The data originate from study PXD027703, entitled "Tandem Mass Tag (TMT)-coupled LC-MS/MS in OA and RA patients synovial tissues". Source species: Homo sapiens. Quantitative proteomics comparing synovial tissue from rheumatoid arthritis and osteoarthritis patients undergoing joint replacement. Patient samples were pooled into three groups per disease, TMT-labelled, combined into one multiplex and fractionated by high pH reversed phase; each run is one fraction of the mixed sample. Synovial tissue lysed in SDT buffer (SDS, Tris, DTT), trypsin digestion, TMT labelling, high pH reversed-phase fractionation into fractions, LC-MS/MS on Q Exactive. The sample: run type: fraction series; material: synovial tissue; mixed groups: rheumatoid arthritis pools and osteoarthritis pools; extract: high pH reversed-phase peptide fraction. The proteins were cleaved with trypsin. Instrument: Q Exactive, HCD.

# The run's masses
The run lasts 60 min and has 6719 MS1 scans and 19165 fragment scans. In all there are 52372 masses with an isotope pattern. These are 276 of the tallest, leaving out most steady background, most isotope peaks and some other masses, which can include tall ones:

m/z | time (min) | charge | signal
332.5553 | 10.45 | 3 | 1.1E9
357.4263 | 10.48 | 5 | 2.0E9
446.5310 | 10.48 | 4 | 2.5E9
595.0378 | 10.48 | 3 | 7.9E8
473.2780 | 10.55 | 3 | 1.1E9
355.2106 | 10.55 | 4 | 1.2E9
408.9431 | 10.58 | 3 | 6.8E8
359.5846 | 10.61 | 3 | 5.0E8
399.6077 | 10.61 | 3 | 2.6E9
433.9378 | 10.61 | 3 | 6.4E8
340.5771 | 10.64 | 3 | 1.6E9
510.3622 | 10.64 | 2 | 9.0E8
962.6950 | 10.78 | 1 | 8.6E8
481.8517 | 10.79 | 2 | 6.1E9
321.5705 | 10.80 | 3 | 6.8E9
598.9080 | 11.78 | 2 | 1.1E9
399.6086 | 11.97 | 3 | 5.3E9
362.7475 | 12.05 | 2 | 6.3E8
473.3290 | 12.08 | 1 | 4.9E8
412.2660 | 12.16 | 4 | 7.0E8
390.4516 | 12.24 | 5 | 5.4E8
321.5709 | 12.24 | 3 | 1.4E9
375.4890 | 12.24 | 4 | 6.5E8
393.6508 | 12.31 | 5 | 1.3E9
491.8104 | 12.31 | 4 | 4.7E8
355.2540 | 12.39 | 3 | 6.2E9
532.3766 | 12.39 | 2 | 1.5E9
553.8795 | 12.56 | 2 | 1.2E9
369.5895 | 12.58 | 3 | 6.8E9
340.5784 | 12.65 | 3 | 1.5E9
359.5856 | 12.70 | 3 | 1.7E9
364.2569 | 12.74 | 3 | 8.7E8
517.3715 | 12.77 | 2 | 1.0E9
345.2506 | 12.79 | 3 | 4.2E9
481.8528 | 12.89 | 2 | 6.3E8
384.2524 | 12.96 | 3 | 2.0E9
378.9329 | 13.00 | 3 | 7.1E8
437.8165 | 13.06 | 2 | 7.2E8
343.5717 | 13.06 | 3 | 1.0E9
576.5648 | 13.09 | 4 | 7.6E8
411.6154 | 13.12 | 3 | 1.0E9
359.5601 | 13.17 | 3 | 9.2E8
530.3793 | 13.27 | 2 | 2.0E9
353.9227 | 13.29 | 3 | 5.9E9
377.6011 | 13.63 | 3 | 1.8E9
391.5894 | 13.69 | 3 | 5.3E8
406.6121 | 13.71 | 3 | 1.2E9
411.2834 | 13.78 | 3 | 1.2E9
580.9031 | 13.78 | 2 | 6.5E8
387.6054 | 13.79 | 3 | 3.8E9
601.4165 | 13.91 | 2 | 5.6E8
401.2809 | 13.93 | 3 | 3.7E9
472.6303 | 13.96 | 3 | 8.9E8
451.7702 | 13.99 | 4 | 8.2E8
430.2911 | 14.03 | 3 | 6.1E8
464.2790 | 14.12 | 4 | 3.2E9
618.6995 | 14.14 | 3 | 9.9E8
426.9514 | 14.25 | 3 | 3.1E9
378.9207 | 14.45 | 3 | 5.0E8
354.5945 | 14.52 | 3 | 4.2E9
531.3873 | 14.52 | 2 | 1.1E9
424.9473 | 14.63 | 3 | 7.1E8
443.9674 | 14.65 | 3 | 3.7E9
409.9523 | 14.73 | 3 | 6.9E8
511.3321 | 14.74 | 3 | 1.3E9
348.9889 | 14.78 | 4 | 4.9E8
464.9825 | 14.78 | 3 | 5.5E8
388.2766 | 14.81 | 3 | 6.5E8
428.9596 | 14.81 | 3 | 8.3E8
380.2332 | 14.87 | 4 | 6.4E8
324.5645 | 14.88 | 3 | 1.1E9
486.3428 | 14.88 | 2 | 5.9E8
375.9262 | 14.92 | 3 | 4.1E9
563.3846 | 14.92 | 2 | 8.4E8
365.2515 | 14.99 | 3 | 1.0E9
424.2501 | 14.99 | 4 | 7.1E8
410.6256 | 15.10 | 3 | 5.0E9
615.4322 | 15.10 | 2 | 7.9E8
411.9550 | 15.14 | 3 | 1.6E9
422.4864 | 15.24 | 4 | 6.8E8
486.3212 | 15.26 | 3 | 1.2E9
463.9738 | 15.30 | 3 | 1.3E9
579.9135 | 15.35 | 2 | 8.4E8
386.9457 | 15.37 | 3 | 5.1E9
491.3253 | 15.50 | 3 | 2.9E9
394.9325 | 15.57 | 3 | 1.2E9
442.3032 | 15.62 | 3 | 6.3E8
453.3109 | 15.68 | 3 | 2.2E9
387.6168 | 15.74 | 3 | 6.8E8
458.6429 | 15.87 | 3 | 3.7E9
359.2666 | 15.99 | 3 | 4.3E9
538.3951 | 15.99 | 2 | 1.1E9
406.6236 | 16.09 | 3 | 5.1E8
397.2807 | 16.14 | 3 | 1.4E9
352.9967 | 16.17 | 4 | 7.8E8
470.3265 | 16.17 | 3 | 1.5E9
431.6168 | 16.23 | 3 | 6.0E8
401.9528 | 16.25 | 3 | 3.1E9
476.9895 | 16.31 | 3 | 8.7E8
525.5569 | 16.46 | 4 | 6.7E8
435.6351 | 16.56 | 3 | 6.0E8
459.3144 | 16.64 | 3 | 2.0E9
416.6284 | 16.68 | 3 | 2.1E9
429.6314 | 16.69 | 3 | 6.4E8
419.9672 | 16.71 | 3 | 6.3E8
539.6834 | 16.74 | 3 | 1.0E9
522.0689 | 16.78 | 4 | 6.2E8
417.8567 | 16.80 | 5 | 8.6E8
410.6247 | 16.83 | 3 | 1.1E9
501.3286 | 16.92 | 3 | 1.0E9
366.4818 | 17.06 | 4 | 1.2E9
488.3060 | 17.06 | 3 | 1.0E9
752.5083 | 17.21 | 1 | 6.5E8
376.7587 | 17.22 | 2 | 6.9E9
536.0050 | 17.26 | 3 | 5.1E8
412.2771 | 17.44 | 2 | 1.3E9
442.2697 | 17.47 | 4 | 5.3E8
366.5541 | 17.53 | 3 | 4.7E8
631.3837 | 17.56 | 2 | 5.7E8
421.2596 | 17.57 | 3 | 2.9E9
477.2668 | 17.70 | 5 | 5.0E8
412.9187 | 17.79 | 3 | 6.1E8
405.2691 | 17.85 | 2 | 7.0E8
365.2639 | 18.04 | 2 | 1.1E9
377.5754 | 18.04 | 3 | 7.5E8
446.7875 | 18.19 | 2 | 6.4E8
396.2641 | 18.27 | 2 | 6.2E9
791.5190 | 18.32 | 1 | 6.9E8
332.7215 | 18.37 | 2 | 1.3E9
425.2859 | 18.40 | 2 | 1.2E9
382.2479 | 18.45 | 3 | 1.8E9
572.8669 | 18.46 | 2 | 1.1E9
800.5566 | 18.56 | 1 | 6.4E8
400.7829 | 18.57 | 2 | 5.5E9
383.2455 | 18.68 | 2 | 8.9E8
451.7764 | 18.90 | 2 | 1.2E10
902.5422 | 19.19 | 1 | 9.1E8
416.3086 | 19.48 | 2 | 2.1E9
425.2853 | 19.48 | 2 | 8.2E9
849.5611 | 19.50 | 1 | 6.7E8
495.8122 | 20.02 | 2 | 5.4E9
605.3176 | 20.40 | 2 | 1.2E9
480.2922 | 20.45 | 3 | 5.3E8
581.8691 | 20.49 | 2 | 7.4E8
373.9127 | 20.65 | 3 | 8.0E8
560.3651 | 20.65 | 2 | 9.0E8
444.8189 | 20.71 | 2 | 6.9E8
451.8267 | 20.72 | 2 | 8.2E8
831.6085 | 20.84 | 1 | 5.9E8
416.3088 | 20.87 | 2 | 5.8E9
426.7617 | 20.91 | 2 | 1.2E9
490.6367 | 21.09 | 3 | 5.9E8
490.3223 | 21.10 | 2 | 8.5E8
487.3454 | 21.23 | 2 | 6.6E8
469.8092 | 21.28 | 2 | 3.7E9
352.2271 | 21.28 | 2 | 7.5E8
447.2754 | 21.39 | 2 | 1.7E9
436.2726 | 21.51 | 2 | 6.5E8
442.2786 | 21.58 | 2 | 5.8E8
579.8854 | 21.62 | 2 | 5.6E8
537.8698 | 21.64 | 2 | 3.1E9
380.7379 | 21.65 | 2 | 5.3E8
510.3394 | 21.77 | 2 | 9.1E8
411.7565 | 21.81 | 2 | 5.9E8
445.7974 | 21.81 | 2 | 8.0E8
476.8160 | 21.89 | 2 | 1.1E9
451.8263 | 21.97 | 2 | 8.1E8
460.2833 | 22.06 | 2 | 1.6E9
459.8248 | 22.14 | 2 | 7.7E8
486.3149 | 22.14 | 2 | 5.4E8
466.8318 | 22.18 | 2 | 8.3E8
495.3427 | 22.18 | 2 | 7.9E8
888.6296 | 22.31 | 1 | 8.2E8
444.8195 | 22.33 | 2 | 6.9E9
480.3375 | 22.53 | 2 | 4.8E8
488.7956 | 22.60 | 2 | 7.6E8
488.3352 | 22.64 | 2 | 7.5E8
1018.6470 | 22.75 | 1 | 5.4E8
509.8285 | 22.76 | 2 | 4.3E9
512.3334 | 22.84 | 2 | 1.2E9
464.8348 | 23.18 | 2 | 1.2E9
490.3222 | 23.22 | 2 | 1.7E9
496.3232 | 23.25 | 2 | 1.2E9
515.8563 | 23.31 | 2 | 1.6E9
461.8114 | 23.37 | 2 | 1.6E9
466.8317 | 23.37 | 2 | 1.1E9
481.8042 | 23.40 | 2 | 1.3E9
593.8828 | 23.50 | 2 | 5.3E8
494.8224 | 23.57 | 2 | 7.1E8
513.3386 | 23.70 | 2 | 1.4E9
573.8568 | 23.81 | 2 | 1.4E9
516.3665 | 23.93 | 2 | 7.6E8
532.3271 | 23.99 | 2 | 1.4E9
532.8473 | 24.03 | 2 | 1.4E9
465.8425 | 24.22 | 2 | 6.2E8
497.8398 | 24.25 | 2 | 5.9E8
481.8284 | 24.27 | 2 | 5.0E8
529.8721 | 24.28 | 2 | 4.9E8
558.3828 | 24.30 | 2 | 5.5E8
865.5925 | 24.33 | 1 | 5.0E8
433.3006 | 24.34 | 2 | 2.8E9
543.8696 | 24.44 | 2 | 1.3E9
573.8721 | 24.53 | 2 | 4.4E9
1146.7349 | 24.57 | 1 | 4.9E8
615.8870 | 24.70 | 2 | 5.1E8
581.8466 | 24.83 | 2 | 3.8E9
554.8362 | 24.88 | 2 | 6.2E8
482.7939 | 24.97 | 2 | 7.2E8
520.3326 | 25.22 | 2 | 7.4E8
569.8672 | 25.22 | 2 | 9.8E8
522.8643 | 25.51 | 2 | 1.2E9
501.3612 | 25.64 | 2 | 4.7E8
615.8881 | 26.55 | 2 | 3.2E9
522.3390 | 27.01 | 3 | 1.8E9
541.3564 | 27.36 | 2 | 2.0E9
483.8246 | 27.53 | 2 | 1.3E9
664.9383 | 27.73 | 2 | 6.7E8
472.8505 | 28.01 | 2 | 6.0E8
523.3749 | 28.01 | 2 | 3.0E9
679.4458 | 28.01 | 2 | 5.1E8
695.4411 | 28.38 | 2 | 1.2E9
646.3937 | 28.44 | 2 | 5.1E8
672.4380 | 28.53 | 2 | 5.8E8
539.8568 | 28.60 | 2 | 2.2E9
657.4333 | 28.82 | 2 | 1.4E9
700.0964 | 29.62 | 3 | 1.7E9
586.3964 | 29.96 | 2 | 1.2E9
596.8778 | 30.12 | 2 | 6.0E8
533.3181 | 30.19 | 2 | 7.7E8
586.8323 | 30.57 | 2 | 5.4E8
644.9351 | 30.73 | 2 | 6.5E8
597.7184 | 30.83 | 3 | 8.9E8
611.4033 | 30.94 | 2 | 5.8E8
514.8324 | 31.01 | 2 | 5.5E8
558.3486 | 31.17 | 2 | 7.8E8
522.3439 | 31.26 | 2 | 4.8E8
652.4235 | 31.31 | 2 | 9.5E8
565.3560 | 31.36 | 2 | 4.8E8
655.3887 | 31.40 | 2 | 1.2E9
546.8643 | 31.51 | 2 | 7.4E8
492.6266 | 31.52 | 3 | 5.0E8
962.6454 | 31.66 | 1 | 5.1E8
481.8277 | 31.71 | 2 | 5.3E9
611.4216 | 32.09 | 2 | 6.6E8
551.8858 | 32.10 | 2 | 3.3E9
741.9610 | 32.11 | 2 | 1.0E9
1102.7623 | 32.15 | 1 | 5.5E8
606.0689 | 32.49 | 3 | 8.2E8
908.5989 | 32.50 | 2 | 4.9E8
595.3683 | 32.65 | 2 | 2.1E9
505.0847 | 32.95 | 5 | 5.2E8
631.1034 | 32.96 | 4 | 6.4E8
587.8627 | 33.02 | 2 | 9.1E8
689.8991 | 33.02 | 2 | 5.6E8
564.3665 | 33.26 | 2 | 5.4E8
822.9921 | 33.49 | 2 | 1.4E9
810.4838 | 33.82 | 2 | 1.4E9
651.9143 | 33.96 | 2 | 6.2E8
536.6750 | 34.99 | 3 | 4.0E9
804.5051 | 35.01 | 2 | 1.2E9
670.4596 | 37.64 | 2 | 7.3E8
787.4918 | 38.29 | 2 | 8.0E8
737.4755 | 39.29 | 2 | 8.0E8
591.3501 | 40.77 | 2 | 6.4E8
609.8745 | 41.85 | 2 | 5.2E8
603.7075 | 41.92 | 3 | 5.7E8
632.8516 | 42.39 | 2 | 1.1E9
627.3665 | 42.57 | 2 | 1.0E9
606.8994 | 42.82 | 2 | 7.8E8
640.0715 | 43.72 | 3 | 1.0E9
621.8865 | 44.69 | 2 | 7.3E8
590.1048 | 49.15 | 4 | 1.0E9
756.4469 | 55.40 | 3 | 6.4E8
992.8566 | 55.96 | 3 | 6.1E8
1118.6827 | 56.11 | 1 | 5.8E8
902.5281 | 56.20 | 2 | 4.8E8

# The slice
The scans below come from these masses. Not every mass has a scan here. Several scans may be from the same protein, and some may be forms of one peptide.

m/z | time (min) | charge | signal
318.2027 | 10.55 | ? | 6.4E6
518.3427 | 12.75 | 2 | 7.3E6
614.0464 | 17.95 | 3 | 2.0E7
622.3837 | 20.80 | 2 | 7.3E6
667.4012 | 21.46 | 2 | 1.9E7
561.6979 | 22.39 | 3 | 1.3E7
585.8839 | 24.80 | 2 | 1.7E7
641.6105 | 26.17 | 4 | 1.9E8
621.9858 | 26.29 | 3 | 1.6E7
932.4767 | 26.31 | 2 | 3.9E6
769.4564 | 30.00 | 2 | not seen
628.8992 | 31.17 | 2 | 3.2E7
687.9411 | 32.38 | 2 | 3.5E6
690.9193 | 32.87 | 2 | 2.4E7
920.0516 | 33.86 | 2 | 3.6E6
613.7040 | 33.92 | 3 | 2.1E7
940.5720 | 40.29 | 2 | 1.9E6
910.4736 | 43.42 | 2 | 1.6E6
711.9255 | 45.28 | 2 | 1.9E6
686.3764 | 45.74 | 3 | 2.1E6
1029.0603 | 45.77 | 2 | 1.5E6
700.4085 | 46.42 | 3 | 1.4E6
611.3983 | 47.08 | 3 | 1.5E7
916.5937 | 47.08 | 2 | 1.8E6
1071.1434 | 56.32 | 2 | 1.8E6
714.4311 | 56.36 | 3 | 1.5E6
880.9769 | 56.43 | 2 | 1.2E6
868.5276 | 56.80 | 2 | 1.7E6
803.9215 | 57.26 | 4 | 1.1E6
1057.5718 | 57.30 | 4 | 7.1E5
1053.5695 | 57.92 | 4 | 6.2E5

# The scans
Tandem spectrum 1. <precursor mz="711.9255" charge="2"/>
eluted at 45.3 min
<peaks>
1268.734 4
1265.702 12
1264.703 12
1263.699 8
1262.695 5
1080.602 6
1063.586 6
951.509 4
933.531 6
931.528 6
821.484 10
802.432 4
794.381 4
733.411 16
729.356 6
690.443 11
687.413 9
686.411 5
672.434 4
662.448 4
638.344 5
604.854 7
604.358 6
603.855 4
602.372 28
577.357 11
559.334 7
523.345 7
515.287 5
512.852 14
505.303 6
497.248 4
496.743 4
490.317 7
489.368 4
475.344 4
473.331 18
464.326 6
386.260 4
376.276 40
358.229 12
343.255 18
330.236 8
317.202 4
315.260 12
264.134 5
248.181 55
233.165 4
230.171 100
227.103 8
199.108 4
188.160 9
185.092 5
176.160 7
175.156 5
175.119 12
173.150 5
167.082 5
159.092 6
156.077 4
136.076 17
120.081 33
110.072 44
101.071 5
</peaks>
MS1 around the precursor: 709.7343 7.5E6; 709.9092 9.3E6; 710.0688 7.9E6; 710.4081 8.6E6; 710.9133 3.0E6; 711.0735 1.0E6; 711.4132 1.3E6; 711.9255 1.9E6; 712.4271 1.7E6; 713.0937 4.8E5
Sequences that fit:
1) [TMT6plex]-IFSLMPEK[TMT6plex] (98%)
Peak assignments: 376.276 (y1) | 602.372 (y3) | 733.411 (y4) | 933.531 (y6) | 1080.602 (y7) | 343.255 (b1) | 490.317 (b2) | 577.357 (b3) | 690.443 (b4) | 821.484 (b5) | 1063.586 (y7-NH3) | 672.434 (b4-H2O) | 315.260 (a1) | 662.448 (a4) | 120.081 (F immonium) | 230.171 (cleaved tag)

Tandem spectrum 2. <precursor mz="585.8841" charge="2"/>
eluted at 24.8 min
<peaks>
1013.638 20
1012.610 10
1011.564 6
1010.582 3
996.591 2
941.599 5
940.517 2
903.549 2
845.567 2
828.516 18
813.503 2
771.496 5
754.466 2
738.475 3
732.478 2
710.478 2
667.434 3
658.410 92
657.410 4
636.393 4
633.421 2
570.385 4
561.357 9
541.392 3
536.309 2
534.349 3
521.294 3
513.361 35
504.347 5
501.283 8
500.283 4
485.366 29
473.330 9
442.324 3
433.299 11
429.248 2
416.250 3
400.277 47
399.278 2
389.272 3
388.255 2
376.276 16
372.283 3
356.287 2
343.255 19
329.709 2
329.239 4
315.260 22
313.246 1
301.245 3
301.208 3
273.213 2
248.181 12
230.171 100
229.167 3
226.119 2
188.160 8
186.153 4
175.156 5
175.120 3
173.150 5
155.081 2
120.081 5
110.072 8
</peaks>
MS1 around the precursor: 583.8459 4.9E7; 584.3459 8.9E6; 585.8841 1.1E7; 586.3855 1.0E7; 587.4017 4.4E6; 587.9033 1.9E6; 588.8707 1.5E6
Sequences that fit:
1) [TMT6plex]-IGLPGAGK[TMT6plex] (95%)
Peak assignments: 376.276 (y1) | 433.299 (y2) | 561.357 (y4) | 658.410 (y5) | 329.709 (y5++) | 771.496 (y6) | 828.516 (y7) | 343.255 (b1) | 400.277 (b2) | 513.361 (b3) | 667.434 (b5) | 738.475 (b6) | 754.466 (y6-NH3) | 315.260 (a1) | 372.283 (a2) | 485.366 (a3) | 710.478 (a6) | 155.081 (internal-PG) | 226.119 (internal-PGA) | 230.171 (cleaved tag)

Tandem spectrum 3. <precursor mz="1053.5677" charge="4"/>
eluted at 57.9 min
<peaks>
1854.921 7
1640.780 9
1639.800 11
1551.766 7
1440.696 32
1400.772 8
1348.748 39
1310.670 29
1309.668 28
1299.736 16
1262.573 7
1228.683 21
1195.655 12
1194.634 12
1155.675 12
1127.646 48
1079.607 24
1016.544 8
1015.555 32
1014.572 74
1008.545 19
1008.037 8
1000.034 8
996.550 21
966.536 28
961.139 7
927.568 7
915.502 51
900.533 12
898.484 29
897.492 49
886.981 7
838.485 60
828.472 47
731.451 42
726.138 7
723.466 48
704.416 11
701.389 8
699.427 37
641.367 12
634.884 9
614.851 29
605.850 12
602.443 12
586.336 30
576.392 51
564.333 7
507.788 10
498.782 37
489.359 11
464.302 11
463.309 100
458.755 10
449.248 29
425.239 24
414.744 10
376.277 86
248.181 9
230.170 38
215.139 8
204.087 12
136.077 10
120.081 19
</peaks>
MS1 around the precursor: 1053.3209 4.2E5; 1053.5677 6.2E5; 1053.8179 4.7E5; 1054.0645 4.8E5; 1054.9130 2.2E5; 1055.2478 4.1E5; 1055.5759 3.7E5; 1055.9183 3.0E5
Sequences that fit:
1) [TMT6plex]-LDQIESVITATSANTQLVLETLAQMDDLQDFLSK[TMT6plex] via the M+2 peak (90%)
2) [TMT6plex]-LDQIESVITATSAN[Deamidated]TQLVLETLAQMDDLQDFLSK[TMT6plex] via the M+1 peak (5%)
The extra dalton could be deamidation or an isotope peak.
Peak assignments under the best match: 376.277 (y1) | 463.309 (y2) | 576.392 (y3) | 723.466 (y4) | 838.485 (y5) | 966.536 (y6) | 1194.634 (y8) | 1309.668 (y9) | 1440.696 (y10) | 1639.800 (y12) | 586.336 (b3) | 699.427 (b4) | 828.472 (b5) | 915.502 (b6) | 1014.572 (b7) | 1127.646 (b8) | 1228.683 (b9) | 1299.736 (b10) | 1400.772 (b11) | 1551.766 (y11-NH3) | 897.492 (b6-H2O) | 898.484 (b6-NH3) | 996.550 (b7-H2O) | 215.139 (internal-IT) | 120.081 (F immonium) | 230.170 (cleaved tag) | 1310.670 (y9 M+1)

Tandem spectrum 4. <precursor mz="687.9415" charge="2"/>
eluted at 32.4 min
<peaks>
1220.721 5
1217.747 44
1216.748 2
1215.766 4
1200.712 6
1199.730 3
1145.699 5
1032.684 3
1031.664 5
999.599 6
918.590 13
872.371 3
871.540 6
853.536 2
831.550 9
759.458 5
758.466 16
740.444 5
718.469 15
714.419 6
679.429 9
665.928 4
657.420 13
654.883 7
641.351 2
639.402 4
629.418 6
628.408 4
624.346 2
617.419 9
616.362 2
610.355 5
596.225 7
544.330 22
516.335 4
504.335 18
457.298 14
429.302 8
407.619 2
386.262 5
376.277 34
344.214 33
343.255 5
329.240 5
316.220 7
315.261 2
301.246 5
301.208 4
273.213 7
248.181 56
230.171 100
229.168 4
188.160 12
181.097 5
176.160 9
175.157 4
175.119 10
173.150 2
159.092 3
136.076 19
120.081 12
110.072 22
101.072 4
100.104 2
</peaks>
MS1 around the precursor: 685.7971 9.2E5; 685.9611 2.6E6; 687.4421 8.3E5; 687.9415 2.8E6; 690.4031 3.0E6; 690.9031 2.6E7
Sequences that fit:
1) [TMT6plex]-NLSLTLQK[TMT6plex] (99%)
Peak assignments: 376.277 (y1) | 504.335 (y2) | 617.419 (y3) | 718.469 (y4) | 831.550 (y5) | 918.590 (y6) | 1031.664 (y7) | 516.335 (y7++) | 344.214 (b1) | 457.298 (b2) | 544.330 (b3) | 657.420 (b4) | 758.466 (b5) | 871.540 (b6) | 999.599 (b7) | 639.402 (b4-H2O) | 740.444 (b5-H2O) | 853.536 (b6-H2O) | 316.220 (a1) | 429.302 (a2) | 629.418 (a4) | 679.429 (parent-NH3++) | 101.072 (Q immonium) | 230.171 (cleaved tag)

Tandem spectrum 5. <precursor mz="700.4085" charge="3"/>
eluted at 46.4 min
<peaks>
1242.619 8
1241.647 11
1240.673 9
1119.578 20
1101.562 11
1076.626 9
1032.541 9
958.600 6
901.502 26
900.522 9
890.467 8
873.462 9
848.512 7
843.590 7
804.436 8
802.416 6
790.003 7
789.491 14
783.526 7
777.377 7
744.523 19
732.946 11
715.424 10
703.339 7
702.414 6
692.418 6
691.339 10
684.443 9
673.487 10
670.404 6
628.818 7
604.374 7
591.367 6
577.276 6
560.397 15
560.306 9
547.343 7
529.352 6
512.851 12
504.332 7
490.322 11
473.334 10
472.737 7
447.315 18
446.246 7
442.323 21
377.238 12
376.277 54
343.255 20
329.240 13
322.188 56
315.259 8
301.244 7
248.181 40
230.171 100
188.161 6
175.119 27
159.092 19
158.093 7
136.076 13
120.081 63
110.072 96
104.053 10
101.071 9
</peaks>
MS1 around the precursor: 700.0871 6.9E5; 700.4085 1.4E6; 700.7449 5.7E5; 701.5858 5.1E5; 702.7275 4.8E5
Sequences that fit:
1) [TMT6plex]-VIWSADMSHVALLAK[TMT6plex] (99%)
Peak assignments: 376.277 (y1) | 447.315 (y2) | 560.397 (y3) | 673.487 (y4) | 744.523 (y5) | 843.590 (y6) | 329.240 (b1) | 442.323 (b2) | 901.502 (b6) | 1032.541 (b7) | 1119.578 (b8) | 628.818 (b9++) | 1101.562 (b8-H2O) | 301.244 (a1) | 104.053 (M immonium) | 110.072 (H immonium) | 159.092 (W immonium) | 230.171 (cleaved tag)

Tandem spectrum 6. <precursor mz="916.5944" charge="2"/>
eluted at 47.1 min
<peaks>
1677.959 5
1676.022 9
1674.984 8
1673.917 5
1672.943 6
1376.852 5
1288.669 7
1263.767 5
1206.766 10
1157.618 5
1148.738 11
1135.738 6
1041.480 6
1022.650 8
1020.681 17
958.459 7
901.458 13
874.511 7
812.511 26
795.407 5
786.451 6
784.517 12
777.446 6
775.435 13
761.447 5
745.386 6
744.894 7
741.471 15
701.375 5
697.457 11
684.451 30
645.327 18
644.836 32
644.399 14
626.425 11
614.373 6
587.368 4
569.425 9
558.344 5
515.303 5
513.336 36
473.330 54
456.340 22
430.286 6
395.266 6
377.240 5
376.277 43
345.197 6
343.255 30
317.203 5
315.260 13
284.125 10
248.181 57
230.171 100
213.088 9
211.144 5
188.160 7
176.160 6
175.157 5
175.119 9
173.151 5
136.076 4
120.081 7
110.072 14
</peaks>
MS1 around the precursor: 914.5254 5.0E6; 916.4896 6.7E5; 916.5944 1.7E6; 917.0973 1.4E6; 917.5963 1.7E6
Sequences that fit:
1) [TMT6plex]-LLLDGAPLIAIHK[TMT6plex] (99%)
Peak assignments: 376.277 (y1) | 513.336 (y2) | 626.425 (y3) | 697.457 (y4) | 1020.681 (y7) | 1148.738 (y9) | 1263.767 (y10) | 1376.852 (y11) | 343.255 (b1) | 456.340 (b2) | 569.425 (b3) | 684.451 (b4) | 741.471 (b5) | 812.511 (b6) | 1022.650 (b8) | 1135.738 (b9) | 1206.766 (b10) | 315.260 (a1) | 784.517 (a6) | 395.266 (internal-APLI) | 110.072 (H immonium) | 230.171 (cleaved tag)

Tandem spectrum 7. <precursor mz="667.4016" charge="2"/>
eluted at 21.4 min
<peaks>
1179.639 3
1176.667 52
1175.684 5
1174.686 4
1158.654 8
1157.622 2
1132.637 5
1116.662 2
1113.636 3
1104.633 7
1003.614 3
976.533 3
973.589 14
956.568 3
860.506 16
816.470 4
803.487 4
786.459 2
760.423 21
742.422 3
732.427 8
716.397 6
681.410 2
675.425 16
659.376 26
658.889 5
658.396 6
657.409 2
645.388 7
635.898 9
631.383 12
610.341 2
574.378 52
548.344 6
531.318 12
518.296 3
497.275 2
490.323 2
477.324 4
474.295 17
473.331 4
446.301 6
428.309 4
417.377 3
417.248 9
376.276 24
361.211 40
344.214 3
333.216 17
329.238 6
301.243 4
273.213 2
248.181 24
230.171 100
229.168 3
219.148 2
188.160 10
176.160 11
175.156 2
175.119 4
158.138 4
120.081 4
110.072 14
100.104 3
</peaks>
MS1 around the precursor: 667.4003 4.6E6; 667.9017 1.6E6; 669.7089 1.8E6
Sequences that fit:
1) [TMT6plex]-MLGQTPTK[TMT6plex] (99%)
Peak assignments: 376.276 (y1) | 477.324 (y2) | 574.378 (y3) | 675.425 (y4) | 803.487 (y5) | 860.506 (y6) | 973.589 (y7) | 361.211 (b1) | 474.295 (b2) | 531.318 (b3) | 659.376 (b4) | 760.423 (b5) | 657.409 (y4-H2O) | 786.459 (y5-NH3) | 956.568 (y7-NH3) | 333.216 (a1) | 446.301 (a2) | 631.383 (a4) | 732.427 (a5) | 658.396 (parent-H2O++) | 658.889 (parent-NH3++) | 230.171 (cleaved tag)

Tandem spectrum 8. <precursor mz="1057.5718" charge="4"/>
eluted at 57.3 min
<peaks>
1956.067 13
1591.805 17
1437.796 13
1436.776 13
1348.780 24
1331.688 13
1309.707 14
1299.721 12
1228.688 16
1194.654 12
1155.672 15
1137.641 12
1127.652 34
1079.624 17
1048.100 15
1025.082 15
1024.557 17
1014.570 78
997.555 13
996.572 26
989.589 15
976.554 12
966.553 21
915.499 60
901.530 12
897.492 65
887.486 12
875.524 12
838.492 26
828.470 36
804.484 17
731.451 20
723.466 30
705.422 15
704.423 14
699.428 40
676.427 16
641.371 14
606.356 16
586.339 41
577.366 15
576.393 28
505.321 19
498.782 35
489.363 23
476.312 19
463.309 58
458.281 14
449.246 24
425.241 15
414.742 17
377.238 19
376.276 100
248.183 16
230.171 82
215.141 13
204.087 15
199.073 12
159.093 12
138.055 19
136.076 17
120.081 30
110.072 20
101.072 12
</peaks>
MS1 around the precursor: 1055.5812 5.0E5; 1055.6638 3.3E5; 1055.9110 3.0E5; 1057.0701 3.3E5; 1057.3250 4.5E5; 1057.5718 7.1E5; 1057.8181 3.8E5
Sequences that fit:
1) [TMT6plex]-LDQIESVITATSANTQLVLETLAQM[Oxidation]DDLQDFLSK[TMT6plex] via the M+2 peak (85%)
Peak assignments: 376.276 (y1) | 463.309 (y2) | 576.393 (y3) | 723.466 (y4) | 838.492 (y5) | 966.553 (y6) | 1079.624 (y7) | 1194.654 (y8) | 1309.707 (y9) | 458.281 (b2) | 586.339 (b3) | 699.428 (b4) | 828.470 (b5) | 915.499 (b6) | 1014.570 (b7) | 1127.652 (b8) | 1228.688 (b9) | 1299.721 (b10) | 897.492 (b6-H2O) | 996.572 (b7-H2O) | 997.555 (b7-NH3) | 215.141 (internal-IT) | 101.072 (Q immonium) | 120.081 (F immonium) | 230.171 (cleaved tag)

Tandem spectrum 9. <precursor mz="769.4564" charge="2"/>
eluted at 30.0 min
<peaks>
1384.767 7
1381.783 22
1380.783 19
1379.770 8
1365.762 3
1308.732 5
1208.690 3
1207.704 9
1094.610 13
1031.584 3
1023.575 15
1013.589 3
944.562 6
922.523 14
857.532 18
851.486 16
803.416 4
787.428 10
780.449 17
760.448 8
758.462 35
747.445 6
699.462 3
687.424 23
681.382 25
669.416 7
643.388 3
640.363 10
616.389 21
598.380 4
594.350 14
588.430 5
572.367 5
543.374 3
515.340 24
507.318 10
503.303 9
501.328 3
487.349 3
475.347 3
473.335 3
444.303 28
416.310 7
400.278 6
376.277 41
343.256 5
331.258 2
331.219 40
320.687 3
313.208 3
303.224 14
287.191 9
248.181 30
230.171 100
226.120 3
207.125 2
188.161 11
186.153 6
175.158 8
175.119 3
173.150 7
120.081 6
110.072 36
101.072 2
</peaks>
Sequences that fit:
1) [TMT6plex]-TLATAAVSSMK[TMT6plex] (99%)
Peak assignments: 376.277 (y1) | 507.318 (y2) | 594.350 (y3) | 681.382 (y4) | 780.449 (y5) | 851.486 (y6) | 922.523 (y7) | 1023.575 (y8) | 1094.610 (y9) | 1207.704 (y10) | 331.219 (b1) | 444.303 (b2) | 515.340 (b3) | 616.389 (b4) | 687.424 (b5) | 758.462 (b6) | 857.532 (b7) | 944.562 (b8) | 598.380 (b4-H2O) | 669.416 (b5-H2O) | 1013.589 (b9-H2O) | 303.224 (a1) | 416.310 (a2) | 487.349 (a3) | 760.448 (parent-H2O++) | 230.171 (cleaved tag)

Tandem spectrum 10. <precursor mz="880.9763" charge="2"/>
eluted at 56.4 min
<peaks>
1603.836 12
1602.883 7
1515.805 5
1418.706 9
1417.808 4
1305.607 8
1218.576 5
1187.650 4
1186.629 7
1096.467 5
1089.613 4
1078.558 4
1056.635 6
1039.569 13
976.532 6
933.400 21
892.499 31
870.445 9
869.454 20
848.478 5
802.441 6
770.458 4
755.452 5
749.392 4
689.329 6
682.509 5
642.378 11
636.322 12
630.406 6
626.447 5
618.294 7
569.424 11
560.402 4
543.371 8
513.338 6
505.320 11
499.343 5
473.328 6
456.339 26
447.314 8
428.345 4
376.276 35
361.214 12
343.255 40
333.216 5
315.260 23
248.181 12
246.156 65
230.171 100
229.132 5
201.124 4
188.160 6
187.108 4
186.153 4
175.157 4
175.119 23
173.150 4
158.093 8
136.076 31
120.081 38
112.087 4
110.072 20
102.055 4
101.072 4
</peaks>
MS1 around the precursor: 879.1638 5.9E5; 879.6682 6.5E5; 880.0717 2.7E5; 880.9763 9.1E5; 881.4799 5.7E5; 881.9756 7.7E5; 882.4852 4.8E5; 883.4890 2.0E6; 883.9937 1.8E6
Sequences that fit:
1) [TMT6plex]-LLSSFDFFLTDAR (99%)
Peak assignments: 175.119 (y1) | 246.156 (y2) | 869.454 (y7) | 1218.576 (y10) | 1305.607 (y11) | 1418.706 (y12) | 343.255 (b1) | 456.339 (b2) | 543.371 (b3) | 630.406 (b4) | 892.499 (b6) | 1039.569 (b7) | 1186.629 (b8) | 1515.805 (b11) | 158.093 (y1-NH3) | 229.132 (y2-NH3) | 315.260 (a1) | 428.345 (a2) | 201.124 (internal-LS) | 112.087 (R-NH3 immonium) | 120.081 (F immonium) | 230.171 (cleaved tag)
Probable co-eluting peptide: [TMT6plex]-GYADIVQLLLAK[TMT6plex], charge 2, m/z 881.55; its peaks: 376.276 (y1) | 447.314 (y2) | 560.402 (y3) | 636.322 (b4) | 848.478 (b6) | 976.532 (b7) | 1089.613 (b8)

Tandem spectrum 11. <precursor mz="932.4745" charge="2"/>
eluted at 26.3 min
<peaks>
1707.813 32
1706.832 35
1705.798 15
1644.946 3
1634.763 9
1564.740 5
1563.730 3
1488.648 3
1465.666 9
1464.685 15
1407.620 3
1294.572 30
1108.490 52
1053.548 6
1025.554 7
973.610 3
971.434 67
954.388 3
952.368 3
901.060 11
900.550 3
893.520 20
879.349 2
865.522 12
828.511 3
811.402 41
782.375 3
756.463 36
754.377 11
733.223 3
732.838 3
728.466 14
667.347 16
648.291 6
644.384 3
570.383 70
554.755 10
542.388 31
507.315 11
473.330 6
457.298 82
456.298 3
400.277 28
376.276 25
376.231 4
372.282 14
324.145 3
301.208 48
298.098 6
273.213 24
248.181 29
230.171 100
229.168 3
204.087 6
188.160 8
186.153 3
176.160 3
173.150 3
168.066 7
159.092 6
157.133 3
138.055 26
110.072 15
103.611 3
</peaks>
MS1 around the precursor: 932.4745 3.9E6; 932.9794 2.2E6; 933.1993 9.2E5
Sequences that fit:
1) [TMT6plex]-AVGIWHC[Carbamidomethyl]GSC[Carbamidomethyl]MK[TMT6plex] (99%)
Peak assignments: 376.276 (y1) | 507.315 (y2) | 667.347 (y3) | 754.377 (y4) | 811.402 (y5) | 971.434 (y6) | 1108.490 (y7) | 554.755 (y7++) | 1294.572 (y8) | 1464.685 (y10) | 732.838 (y10++) | 1563.730 (y11) | 782.375 (y11++) | 301.208 (b1) | 400.277 (b2) | 457.298 (b3) | 570.383 (b4) | 756.463 (b5) | 893.520 (b6) | 1053.548 (b7) | 273.213 (a1) | 372.282 (a2) | 542.388 (a4) | 728.466 (a5) | 865.522 (a6) | 1025.554 (a7) | 298.098 (internal-HC[Carbamidomethyl]) | 324.145 (internal-WH) | 110.072 (H immonium) | 159.092 (W immonium) | 230.171 (cleaved tag) | 1564.740 (y11 M+1)

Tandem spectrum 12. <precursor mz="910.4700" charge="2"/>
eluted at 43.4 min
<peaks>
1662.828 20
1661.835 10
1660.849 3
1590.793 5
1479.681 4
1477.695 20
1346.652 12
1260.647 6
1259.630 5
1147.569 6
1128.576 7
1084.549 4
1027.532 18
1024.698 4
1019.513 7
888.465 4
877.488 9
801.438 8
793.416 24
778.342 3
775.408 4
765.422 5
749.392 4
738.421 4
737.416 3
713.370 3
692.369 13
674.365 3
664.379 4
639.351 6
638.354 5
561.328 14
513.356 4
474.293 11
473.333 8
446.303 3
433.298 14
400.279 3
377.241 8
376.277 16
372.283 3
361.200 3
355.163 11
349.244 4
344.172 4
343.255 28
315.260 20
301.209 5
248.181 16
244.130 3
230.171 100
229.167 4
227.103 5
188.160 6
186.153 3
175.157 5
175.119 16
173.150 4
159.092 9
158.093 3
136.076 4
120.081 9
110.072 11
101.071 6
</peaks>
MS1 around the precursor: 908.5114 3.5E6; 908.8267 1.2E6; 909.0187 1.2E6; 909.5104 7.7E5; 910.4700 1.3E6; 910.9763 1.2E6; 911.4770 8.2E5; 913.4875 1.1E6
Sequences that fit:
1) [TMT6plex]-IMSMTPEQLQAWR (90%)
Peak assignments: 175.119 (y1) | 361.200 (y2) | 801.438 (y6) | 1027.532 (y8) | 1128.576 (y9) | 1259.630 (y10) | 1346.652 (y11) | 1477.695 (y12) | 343.255 (b1) | 474.293 (b2) | 561.328 (b3) | 692.369 (b4) | 793.416 (b5) | 1019.513 (b7) | 1147.569 (b8) | 1260.647 (b9) | 158.093 (y1-NH3) | 344.172 (y2-NH3) | 775.408 (b5-H2O) | 315.260 (a1) | 446.303 (a2) | 765.422 (a5) | 227.103 (internal-PE) | 355.163 (internal-PEQ) | 101.071 (Q immonium) | 159.092 (W immonium) | 230.171 (cleaved tag)

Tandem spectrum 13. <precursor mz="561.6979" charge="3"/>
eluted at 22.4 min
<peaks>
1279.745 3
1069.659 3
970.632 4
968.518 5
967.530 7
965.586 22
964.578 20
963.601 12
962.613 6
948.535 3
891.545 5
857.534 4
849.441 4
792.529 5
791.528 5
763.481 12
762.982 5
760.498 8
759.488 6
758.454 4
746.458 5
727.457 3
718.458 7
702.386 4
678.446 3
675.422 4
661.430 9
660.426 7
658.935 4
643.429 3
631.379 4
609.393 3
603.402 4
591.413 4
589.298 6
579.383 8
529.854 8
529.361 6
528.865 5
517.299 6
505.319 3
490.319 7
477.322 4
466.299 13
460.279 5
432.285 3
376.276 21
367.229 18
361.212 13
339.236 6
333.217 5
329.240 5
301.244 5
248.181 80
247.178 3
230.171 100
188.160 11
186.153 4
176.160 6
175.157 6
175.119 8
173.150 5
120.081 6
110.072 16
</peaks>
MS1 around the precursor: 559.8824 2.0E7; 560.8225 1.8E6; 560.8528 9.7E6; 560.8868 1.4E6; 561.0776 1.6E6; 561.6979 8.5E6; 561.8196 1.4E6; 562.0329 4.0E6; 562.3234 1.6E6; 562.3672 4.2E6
Sequences that fit:
1) [TMT6plex]-HLVEIK[TMT6plex]Q[Deamidated]K[TMT6plex] (45%)
Peak assignments: 376.276 (y1) | 505.319 (y2) | 658.935 (y7++) | 367.229 (b1) | 579.383 (b3) | 339.236 (a1) | 110.072 (H immonium) | 230.171 (cleaved tag)

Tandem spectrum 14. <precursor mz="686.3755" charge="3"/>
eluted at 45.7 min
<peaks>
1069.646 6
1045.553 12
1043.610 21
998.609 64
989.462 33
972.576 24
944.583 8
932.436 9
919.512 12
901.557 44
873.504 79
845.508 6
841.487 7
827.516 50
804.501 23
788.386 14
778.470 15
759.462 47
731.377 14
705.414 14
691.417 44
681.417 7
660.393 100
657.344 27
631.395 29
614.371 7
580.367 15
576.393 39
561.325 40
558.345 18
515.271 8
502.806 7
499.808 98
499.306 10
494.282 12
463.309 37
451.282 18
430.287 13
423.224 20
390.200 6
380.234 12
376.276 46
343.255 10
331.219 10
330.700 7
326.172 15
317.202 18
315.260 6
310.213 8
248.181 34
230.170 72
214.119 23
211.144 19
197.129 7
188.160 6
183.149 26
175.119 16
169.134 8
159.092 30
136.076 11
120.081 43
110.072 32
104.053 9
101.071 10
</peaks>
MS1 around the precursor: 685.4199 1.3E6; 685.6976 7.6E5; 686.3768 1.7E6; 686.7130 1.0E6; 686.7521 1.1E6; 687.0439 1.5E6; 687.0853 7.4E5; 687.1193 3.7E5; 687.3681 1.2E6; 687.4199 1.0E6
Sequences that fit:
1) [TMT6plex]-TYYMSGGLQPVPIVFR (99%)
Peak assignments: 175.119 (y1) | 631.395 (y5) | 827.516 (y7) | 331.219 (b1) | 494.282 (b2) | 657.344 (b3) | 788.386 (b4) | 932.436 (b6) | 989.462 (b7) | 614.371 (y5-NH3) | 101.071 (Q immonium) | 104.053 (M immonium) | 120.081 (F immonium) | 136.076 (Y immonium) | 230.170 (cleaved tag)

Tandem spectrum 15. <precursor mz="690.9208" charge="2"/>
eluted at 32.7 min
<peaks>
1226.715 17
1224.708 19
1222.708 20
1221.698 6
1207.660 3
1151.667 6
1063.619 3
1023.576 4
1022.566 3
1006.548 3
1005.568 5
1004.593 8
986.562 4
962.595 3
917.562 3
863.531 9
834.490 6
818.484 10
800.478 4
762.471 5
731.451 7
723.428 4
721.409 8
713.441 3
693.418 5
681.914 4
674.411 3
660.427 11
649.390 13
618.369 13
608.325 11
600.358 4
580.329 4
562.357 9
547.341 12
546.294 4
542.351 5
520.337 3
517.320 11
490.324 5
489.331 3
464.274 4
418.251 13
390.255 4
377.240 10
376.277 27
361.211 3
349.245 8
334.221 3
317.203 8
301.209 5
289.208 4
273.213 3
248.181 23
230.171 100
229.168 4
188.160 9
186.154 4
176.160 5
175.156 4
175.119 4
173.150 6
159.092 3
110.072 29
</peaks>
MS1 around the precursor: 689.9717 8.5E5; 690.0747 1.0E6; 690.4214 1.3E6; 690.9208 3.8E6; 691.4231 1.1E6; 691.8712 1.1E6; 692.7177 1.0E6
Sequences that fit:
1) [TMT6plex]-FSGSLIGNK[TMT6plex] (85%)
2) [TMT6plex]-FSGSILGNK[TMT6plex] (10%)
Mass alone cannot separate the I and L versions.
Peak assignments under the best match: 376.277 (y1) | 490.324 (y2) | 547.341 (y3) | 660.427 (y4) | 917.562 (y7) | 1004.593 (y8) | 377.240 (b1) | 464.274 (b2) | 608.325 (b4) | 721.409 (b5) | 834.490 (b6) | 1005.568 (b8) | 349.245 (a1) | 580.329 (a4) | 693.418 (a5) | 681.914 (parent-H2O++) | 230.171 (cleaved tag)
Probable co-eluting peptide: [TMT6plex]-STVTLSWK[TMT6plex], charge 2, m/z 690.42; its peaks: 418.251 (b2) | 517.320 (b3) | 562.357 (y2) | 618.369 (b4) | 649.390 (y3) | 731.451 (b5) | 762.471 (y4) | 818.484 (b6) | 962.595 (y6)

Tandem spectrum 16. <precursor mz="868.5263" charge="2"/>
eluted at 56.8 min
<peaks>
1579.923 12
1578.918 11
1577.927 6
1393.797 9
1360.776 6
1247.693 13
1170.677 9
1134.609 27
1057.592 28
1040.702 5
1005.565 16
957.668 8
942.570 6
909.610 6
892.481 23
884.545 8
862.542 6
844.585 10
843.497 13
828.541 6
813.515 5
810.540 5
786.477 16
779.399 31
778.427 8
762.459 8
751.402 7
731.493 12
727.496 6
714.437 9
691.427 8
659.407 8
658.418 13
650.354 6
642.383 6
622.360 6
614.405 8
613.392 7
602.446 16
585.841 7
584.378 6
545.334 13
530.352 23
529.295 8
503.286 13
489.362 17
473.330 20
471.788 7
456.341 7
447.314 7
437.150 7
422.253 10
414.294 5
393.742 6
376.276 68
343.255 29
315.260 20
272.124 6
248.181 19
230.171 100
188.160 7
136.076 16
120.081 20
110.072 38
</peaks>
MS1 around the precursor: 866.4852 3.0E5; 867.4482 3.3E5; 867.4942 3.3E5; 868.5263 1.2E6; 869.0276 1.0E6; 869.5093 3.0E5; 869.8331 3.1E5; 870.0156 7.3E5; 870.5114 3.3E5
Sequences that fit:
1) [TMT6plex]-IC[Carbamidomethyl]FELLELLK[TMT6plex] (99%)
Peak assignments: 376.276 (y1) | 489.362 (y2) | 602.446 (y3) | 731.493 (y4) | 1393.797 (y9) | 343.255 (b1) | 503.286 (b2) | 650.354 (b3) | 779.399 (b4) | 892.481 (b5) | 1005.565 (b6) | 1134.609 (b7) | 1247.693 (b8) | 1360.776 (b9) | 315.260 (a1) | 622.360 (a3) | 751.402 (a4) | 437.150 (internal-C[Carbamidomethyl]FE) | 120.081 (F immonium) | 230.171 (cleaved tag)

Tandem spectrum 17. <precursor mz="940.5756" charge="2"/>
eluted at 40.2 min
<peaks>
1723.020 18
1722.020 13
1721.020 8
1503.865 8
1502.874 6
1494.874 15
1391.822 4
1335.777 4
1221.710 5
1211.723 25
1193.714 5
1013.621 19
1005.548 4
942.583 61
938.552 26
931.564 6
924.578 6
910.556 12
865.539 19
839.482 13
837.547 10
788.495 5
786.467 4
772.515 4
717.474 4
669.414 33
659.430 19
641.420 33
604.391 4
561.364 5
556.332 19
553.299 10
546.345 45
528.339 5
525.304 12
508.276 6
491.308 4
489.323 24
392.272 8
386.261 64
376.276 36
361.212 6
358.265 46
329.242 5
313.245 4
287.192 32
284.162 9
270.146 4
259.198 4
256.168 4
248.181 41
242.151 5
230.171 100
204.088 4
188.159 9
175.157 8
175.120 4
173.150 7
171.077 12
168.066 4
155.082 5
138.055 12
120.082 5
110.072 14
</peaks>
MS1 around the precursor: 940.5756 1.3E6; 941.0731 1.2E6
Sequences that fit:
1) [TMT6plex]-GVP[Oxidation]GLP[Oxidation]GVP[Oxidation]GLLGP[Oxidation]K[TMT6plex] (40%)
Peak assignments: 376.276 (y1) | 489.323 (y2) | 546.345 (y3) | 659.430 (y4) | 772.515 (y5) | 942.583 (y7) | 1211.723 (y10) | 1494.874 (y13) | 287.192 (b1) | 386.261 (b2) | 556.332 (b4) | 669.414 (b5) | 839.482 (b7) | 938.552 (b8) | 1221.710 (b11) | 1391.822 (b13) | 528.339 (y3-H2O) | 641.420 (y4-H2O) | 259.198 (a1) | 358.265 (a2) | 910.556 (a8) | 1193.714 (a11) | 931.564 (parent-H2O++) | 171.077 (internal-P[Oxidation]G) | 270.146 (internal-VP[Oxidation]G) | 284.162 (internal-P[Oxidation]GL) | 553.299 (internal-P[Oxidation]GLP[Oxidation]GV) | 230.171 (cleaved tag)

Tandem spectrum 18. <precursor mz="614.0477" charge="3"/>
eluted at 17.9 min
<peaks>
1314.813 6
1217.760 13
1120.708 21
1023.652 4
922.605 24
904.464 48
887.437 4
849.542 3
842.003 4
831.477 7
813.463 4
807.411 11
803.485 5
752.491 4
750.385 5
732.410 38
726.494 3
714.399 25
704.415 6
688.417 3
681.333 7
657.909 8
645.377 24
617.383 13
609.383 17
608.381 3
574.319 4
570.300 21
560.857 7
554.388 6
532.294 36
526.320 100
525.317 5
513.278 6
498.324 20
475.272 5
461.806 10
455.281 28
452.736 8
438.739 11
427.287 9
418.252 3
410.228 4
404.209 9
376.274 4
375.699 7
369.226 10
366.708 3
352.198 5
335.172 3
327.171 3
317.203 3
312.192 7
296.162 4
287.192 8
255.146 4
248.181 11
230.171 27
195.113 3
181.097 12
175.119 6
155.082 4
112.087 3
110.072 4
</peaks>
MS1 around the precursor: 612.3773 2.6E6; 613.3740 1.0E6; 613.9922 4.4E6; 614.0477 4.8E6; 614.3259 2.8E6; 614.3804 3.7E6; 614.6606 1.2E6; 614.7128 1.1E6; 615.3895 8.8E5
Sequences that fit:
1) [TMT6plex]-GPAAPPPTPVK[TMT6plex]PPR (99%)
Peak assignments: 175.119 (y1) | 369.226 (y3) | 922.605 (y6) | 461.806 (y6++) | 1023.652 (y7) | 1120.708 (y8) | 560.857 (y8++) | 1217.760 (y9) | 609.383 (y9++) | 1314.813 (y10) | 657.909 (y10++) | 287.192 (b1) | 455.281 (b3) | 526.320 (b4) | 255.146 (y2-NH3) | 352.198 (y3-NH3) | 427.287 (a3) | 498.324 (a4) | 296.162 (internal-PPT) | 554.388 (internal-PVK[TMT6plex]) | 752.491 (internal-PTPVK[TMT6plex]) | 849.542 (internal-PPTPVK[TMT6plex]) | 112.087 (R-NH3 immonium) | 230.171 (cleaved tag)

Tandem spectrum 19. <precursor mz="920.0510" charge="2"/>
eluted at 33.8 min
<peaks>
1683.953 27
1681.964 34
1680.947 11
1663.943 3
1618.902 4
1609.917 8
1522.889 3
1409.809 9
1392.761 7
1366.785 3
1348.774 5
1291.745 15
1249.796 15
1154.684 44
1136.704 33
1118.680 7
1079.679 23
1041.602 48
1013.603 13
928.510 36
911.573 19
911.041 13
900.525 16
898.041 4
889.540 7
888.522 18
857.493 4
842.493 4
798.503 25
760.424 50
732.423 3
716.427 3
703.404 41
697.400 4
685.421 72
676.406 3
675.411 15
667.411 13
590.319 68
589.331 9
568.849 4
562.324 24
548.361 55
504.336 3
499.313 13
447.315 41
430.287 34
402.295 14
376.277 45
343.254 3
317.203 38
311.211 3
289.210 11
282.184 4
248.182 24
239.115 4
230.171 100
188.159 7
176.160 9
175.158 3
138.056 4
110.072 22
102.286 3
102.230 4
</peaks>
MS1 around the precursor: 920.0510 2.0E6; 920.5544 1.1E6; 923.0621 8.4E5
Sequences that fit:
1) [TMT6plex]-SLC[Carbamidomethyl]LGPALIHTAK[TMT6plex] (99%)
Peak assignments: 376.277 (y1) | 447.315 (y2) | 548.361 (y3) | 685.421 (y4) | 798.503 (y5) | 1079.679 (y8) | 1136.704 (y9) | 568.849 (y9++) | 1249.796 (y10) | 1409.809 (y11) | 1522.889 (y12) | 317.203 (b1) | 430.287 (b2) | 590.319 (b3) | 703.404 (b4) | 760.424 (b5) | 928.510 (b7) | 1041.602 (b8) | 1154.684 (b9) | 1291.745 (b10) | 732.423 (b12++) | 667.411 (y4-H2O) | 1118.680 (y9-H2O) | 289.210 (a1) | 402.295 (a2) | 562.324 (a3) | 675.411 (a4) | 900.525 (a7) | 1013.603 (a8) | 911.041 (parent-H2O++) | 239.115 (internal-HT) | 282.184 (internal-PAL) | 110.072 (H immonium) | 230.171 (cleaved tag)

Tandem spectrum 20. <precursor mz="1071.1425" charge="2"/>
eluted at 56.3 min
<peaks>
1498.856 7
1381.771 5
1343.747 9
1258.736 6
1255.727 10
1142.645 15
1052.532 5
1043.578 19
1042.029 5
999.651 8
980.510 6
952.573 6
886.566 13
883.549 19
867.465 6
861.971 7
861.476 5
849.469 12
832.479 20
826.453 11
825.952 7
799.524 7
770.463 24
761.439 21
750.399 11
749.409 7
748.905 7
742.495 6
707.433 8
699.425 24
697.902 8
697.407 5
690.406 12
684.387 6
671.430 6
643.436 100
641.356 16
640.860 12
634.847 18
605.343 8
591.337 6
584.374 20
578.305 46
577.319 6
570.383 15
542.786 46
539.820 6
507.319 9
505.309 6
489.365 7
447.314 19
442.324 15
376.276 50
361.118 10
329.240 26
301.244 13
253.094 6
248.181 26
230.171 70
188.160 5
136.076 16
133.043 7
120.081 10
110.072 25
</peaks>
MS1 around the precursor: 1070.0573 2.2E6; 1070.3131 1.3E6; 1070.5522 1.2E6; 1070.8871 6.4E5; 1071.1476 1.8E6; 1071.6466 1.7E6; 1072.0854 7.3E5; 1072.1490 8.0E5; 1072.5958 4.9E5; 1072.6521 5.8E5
Sequences that fit:
1) [TMT6plex]-VLQEALC[Carbamidomethyl]VISGVPGLK[TMT6plex] (99%)
Peak assignments: 376.276 (y1) | 489.365 (y2) | 643.436 (y4) | 799.524 (y6) | 886.566 (y7) | 999.651 (y8) | 1258.736 (y10) | 329.240 (b1) | 442.324 (b2) | 570.383 (b3) | 699.425 (b4) | 770.463 (b5) | 883.549 (b6) | 1043.578 (b7) | 1142.645 (b8) | 1255.727 (b9) | 1498.856 (b12) | 1381.771 (b11-H2O) | 301.244 (a1) | 671.430 (a4) | 133.043 (C(cam) immonium) | 230.171 (cleaved tag)

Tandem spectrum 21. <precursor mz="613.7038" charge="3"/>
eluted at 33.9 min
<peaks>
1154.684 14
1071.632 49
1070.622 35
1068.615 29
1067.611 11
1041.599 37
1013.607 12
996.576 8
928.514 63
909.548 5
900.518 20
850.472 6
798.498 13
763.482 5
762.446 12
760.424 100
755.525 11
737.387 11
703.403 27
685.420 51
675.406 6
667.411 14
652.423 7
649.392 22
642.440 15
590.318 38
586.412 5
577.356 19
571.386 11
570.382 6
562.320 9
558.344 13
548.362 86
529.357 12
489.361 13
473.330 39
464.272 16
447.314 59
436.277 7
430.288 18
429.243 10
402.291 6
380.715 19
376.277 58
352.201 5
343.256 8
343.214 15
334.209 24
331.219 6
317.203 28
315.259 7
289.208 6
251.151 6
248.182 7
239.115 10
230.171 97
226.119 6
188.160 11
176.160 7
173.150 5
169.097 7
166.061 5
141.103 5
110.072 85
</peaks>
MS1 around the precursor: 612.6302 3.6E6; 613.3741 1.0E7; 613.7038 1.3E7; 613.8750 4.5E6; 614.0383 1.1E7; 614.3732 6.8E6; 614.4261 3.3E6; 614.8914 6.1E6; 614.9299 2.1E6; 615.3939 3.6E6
The same neutral mass as scan 19, in a different charge state and at about the same time. The peaks in common include scan 19's b7, b8, b9, y1, y2, y3, y4 and y5.
Sequences that fit:
1) [TMT6plex]-SLC[Carbamidomethyl]LGPALIHTAK[TMT6plex] (99%)
Peak assignments: 376.277 (y1) | 447.314 (y2) | 548.362 (y3) | 685.420 (y4) | 343.214 (y4++) | 798.498 (y5) | 317.203 (b1) | 430.288 (b2) | 590.318 (b3) | 703.403 (b4) | 760.424 (b5) | 928.514 (b7) | 1041.599 (b8) | 1154.684 (b9) | 667.411 (y4-H2O) | 334.209 (y4-H2O++) | 289.208 (a1) | 402.291 (a2) | 562.320 (a3) | 675.406 (a4) | 900.518 (a7) | 1013.607 (a8) | 141.103 (internal-PA-CO) | 169.097 (internal-PA) | 226.119 (internal-GPA) | 239.115 (internal-HT) | 251.151 (internal-IH) | 352.201 (internal-IHT) | 110.072 (H immonium) | 230.171 (cleaved tag)

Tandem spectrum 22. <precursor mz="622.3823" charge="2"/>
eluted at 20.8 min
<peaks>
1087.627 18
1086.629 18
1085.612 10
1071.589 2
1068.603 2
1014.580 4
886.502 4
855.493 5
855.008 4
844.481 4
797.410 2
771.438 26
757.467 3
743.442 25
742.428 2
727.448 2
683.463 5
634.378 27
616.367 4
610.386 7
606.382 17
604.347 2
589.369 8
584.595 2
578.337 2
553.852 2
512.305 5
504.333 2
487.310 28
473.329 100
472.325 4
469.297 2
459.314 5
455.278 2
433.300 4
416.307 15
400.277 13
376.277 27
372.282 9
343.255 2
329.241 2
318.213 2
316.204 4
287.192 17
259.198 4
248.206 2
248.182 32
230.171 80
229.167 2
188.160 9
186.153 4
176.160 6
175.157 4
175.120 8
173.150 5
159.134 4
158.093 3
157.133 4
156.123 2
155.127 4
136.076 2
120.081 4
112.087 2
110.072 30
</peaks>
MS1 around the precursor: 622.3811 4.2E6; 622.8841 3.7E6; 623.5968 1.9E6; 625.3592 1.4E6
Sequences that fit:
1) [TMT6plex]-GLSFHPK[TMT6plex] (99%)
Peak assignments: 376.277 (y1) | 473.329 (y2) | 610.386 (y3) | 844.481 (y5) | 287.192 (b1) | 400.277 (b2) | 487.310 (b3) | 634.378 (b4) | 771.438 (b5) | 469.297 (b3-H2O) | 616.367 (b4-H2O) | 259.198 (a1) | 372.282 (a2) | 459.314 (a3) | 606.382 (a4) | 743.442 (a5) | 110.072 (H immonium) | 120.081 (F immonium) | 230.171 (cleaved tag)

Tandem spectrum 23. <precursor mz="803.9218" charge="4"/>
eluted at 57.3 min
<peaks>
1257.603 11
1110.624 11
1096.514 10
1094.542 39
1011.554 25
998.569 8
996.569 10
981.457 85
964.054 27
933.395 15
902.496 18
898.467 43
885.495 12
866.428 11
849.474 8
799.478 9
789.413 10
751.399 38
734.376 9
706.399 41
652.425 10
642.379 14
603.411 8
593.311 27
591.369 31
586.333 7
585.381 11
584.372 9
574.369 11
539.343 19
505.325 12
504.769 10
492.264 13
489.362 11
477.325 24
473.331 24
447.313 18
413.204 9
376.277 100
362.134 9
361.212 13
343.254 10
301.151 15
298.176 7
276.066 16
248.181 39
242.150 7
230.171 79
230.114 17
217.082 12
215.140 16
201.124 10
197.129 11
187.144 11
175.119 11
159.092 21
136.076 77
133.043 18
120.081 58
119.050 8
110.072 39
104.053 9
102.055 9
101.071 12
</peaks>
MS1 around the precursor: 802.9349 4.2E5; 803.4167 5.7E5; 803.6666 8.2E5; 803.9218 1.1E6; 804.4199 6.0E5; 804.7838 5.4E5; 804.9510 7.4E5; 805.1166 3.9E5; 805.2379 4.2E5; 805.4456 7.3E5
Sequences that fit:
1) [TMT6plex]-FDTLC[Carbamidomethyl]DLYDTLTITQAVIFC[Carbamidomethyl]NTK[TMT6plex] via the M+2 peak (98%)
Peak assignments: 376.277 (y1) | 477.325 (y2) | 591.369 (y3) | 751.399 (y4) | 898.467 (y5) | 1011.554 (y6) | 1110.624 (y7) | 492.264 (b2) | 593.311 (b3) | 706.399 (b4) | 866.428 (b5) | 981.457 (b6) | 1094.542 (b7) | 1257.603 (b8) | 734.376 (y4-NH3) | 187.144 (internal-TL-CO) | 197.129 (internal-TL-H2O) | 215.140 (internal-TL) | 217.082 (internal-DT) | 230.114 (internal-TQ) | 276.066 (internal-C[Carbamidomethyl]D) | 301.151 (internal-TQA) | 101.071 (Q immonium) | 120.081 (F immonium) | 133.043 (C(cam) immonium) | 136.076 (Y immonium) | 230.171 (cleaved tag)

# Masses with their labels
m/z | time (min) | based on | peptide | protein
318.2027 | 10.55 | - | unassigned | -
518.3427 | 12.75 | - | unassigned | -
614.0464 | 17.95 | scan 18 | [TMT6plex]-GPAAPPPTPVK[TMT6plex]PPR | CAVIN3
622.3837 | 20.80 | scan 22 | [TMT6plex]-GLSFHPK[TMT6plex] | COPA
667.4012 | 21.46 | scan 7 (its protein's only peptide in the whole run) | [TMT6plex]-MLGQTPTK[TMT6plex] | TNNC2 (rests on one peptide)
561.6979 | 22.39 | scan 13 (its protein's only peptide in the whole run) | [TMT6plex]-HLVEIK[TMT6plex]Q[Deamidated]K[TMT6plex] (only a guess) | TPD52L1, if the peptide is right (rests on one peptide)
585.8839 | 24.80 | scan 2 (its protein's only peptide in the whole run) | [TMT6plex]-IGLPGAGK[TMT6plex] | HNRNPU (or a close relative) (rests on one peptide)
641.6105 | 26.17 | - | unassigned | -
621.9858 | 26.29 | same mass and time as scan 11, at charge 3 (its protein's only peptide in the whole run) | [TMT6plex]-AVGIWHC[Carbamidomethyl]GSC[Carbamidomethyl]MK[TMT6plex] | RPL37A (rests on one peptide)
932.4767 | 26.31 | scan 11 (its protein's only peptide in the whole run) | [TMT6plex]-AVGIWHC[Carbamidomethyl]GSC[Carbamidomethyl]MK[TMT6plex] | RPL37A (rests on one peptide)
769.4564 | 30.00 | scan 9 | [TMT6plex]-TLATAAVSSMK[TMT6plex] | ADD3
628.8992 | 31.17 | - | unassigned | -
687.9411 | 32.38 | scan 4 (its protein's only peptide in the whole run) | [TMT6plex]-NLSLTLQK[TMT6plex] | LDB3 (rests on one peptide)
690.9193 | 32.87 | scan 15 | [TMT6plex]-FSGSLIGNK[TMT6plex] | -
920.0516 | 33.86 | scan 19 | [TMT6plex]-SLC[Carbamidomethyl]LGPALIHTAK[TMT6plex] | SDHC
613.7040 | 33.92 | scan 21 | [TMT6plex]-SLC[Carbamidomethyl]LGPALIHTAK[TMT6plex] | SDHC
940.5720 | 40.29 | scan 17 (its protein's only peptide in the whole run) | [TMT6plex]-GVP[Oxidation]GLP[Oxidation]GVP[Oxidation]GLLGP[Oxidation]K[TMT6plex] (only a guess) | COL8A1, if the peptide is right (rests on one peptide)
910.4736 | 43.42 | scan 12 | [TMT6plex]-IMSMTPEQLQAWR | SF3B1
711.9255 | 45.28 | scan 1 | [TMT6plex]-IFSLMPEK[TMT6plex] | PTCD3
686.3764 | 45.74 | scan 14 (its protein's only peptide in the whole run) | [TMT6plex]-TYYMSGGLQPVPIVFR | PDHB (rests on one peptide)
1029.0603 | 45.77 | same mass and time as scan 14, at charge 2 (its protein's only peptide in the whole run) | [TMT6plex]-TYYMSGGLQPVPIVFR | PDHB (rests on one peptide)
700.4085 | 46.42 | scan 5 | [TMT6plex]-VIWSADMSHVALLAK[TMT6plex] | COPA
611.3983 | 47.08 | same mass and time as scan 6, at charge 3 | [TMT6plex]-LLLDGAPLIAIHK[TMT6plex] | HDHD2
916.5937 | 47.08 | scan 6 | [TMT6plex]-LLLDGAPLIAIHK[TMT6plex] | HDHD2
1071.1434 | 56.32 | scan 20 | [TMT6plex]-VLQEALC[Carbamidomethyl]VISGVPGLK[TMT6plex] | GCN1
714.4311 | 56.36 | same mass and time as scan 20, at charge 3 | [TMT6plex]-VLQEALC[Carbamidomethyl]VISGVPGLK[TMT6plex] | GCN1
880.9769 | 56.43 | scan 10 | [TMT6plex]-LLSSFDFFLTDAR | RSL1D1
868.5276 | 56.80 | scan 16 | [TMT6plex]-IC[Carbamidomethyl]FELLELLK[TMT6plex] | SF3B1
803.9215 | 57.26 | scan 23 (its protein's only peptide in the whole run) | [TMT6plex]-FDTLC[Carbamidomethyl]DLYDTLTITQAVIFC[Carbamidomethyl]NTK[TMT6plex] via the M+2 peak | EIF4A3 (rests on one peptide)
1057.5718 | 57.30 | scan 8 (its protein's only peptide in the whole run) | [TMT6plex]-LDQIESVITATSANTQLVLETLAQM[Oxidation]DDLQDFLSK[TMT6plex] via the M+2 peak | ITIH2 (rests on one peptide)
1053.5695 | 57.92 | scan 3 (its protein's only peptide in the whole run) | [TMT6plex]-LDQIESVITATSANTQLVLETLAQMDDLQDFLSK[TMT6plex] via the M+2 peak | ITIH2 (rests on one peptide)

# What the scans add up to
- Scans 5 and 22: 2 peptides of Coatomer subunit alpha (COPA, P53621). These scans cover residues 14-20 and 494-508 of its 1224 residues.
- Scans 12 and 16: 2 peptides of Splicing factor 3B subunit 1 (SF3B1, O75533). These scans cover residues 375-387 and 1058-1067 of its 1304 residues.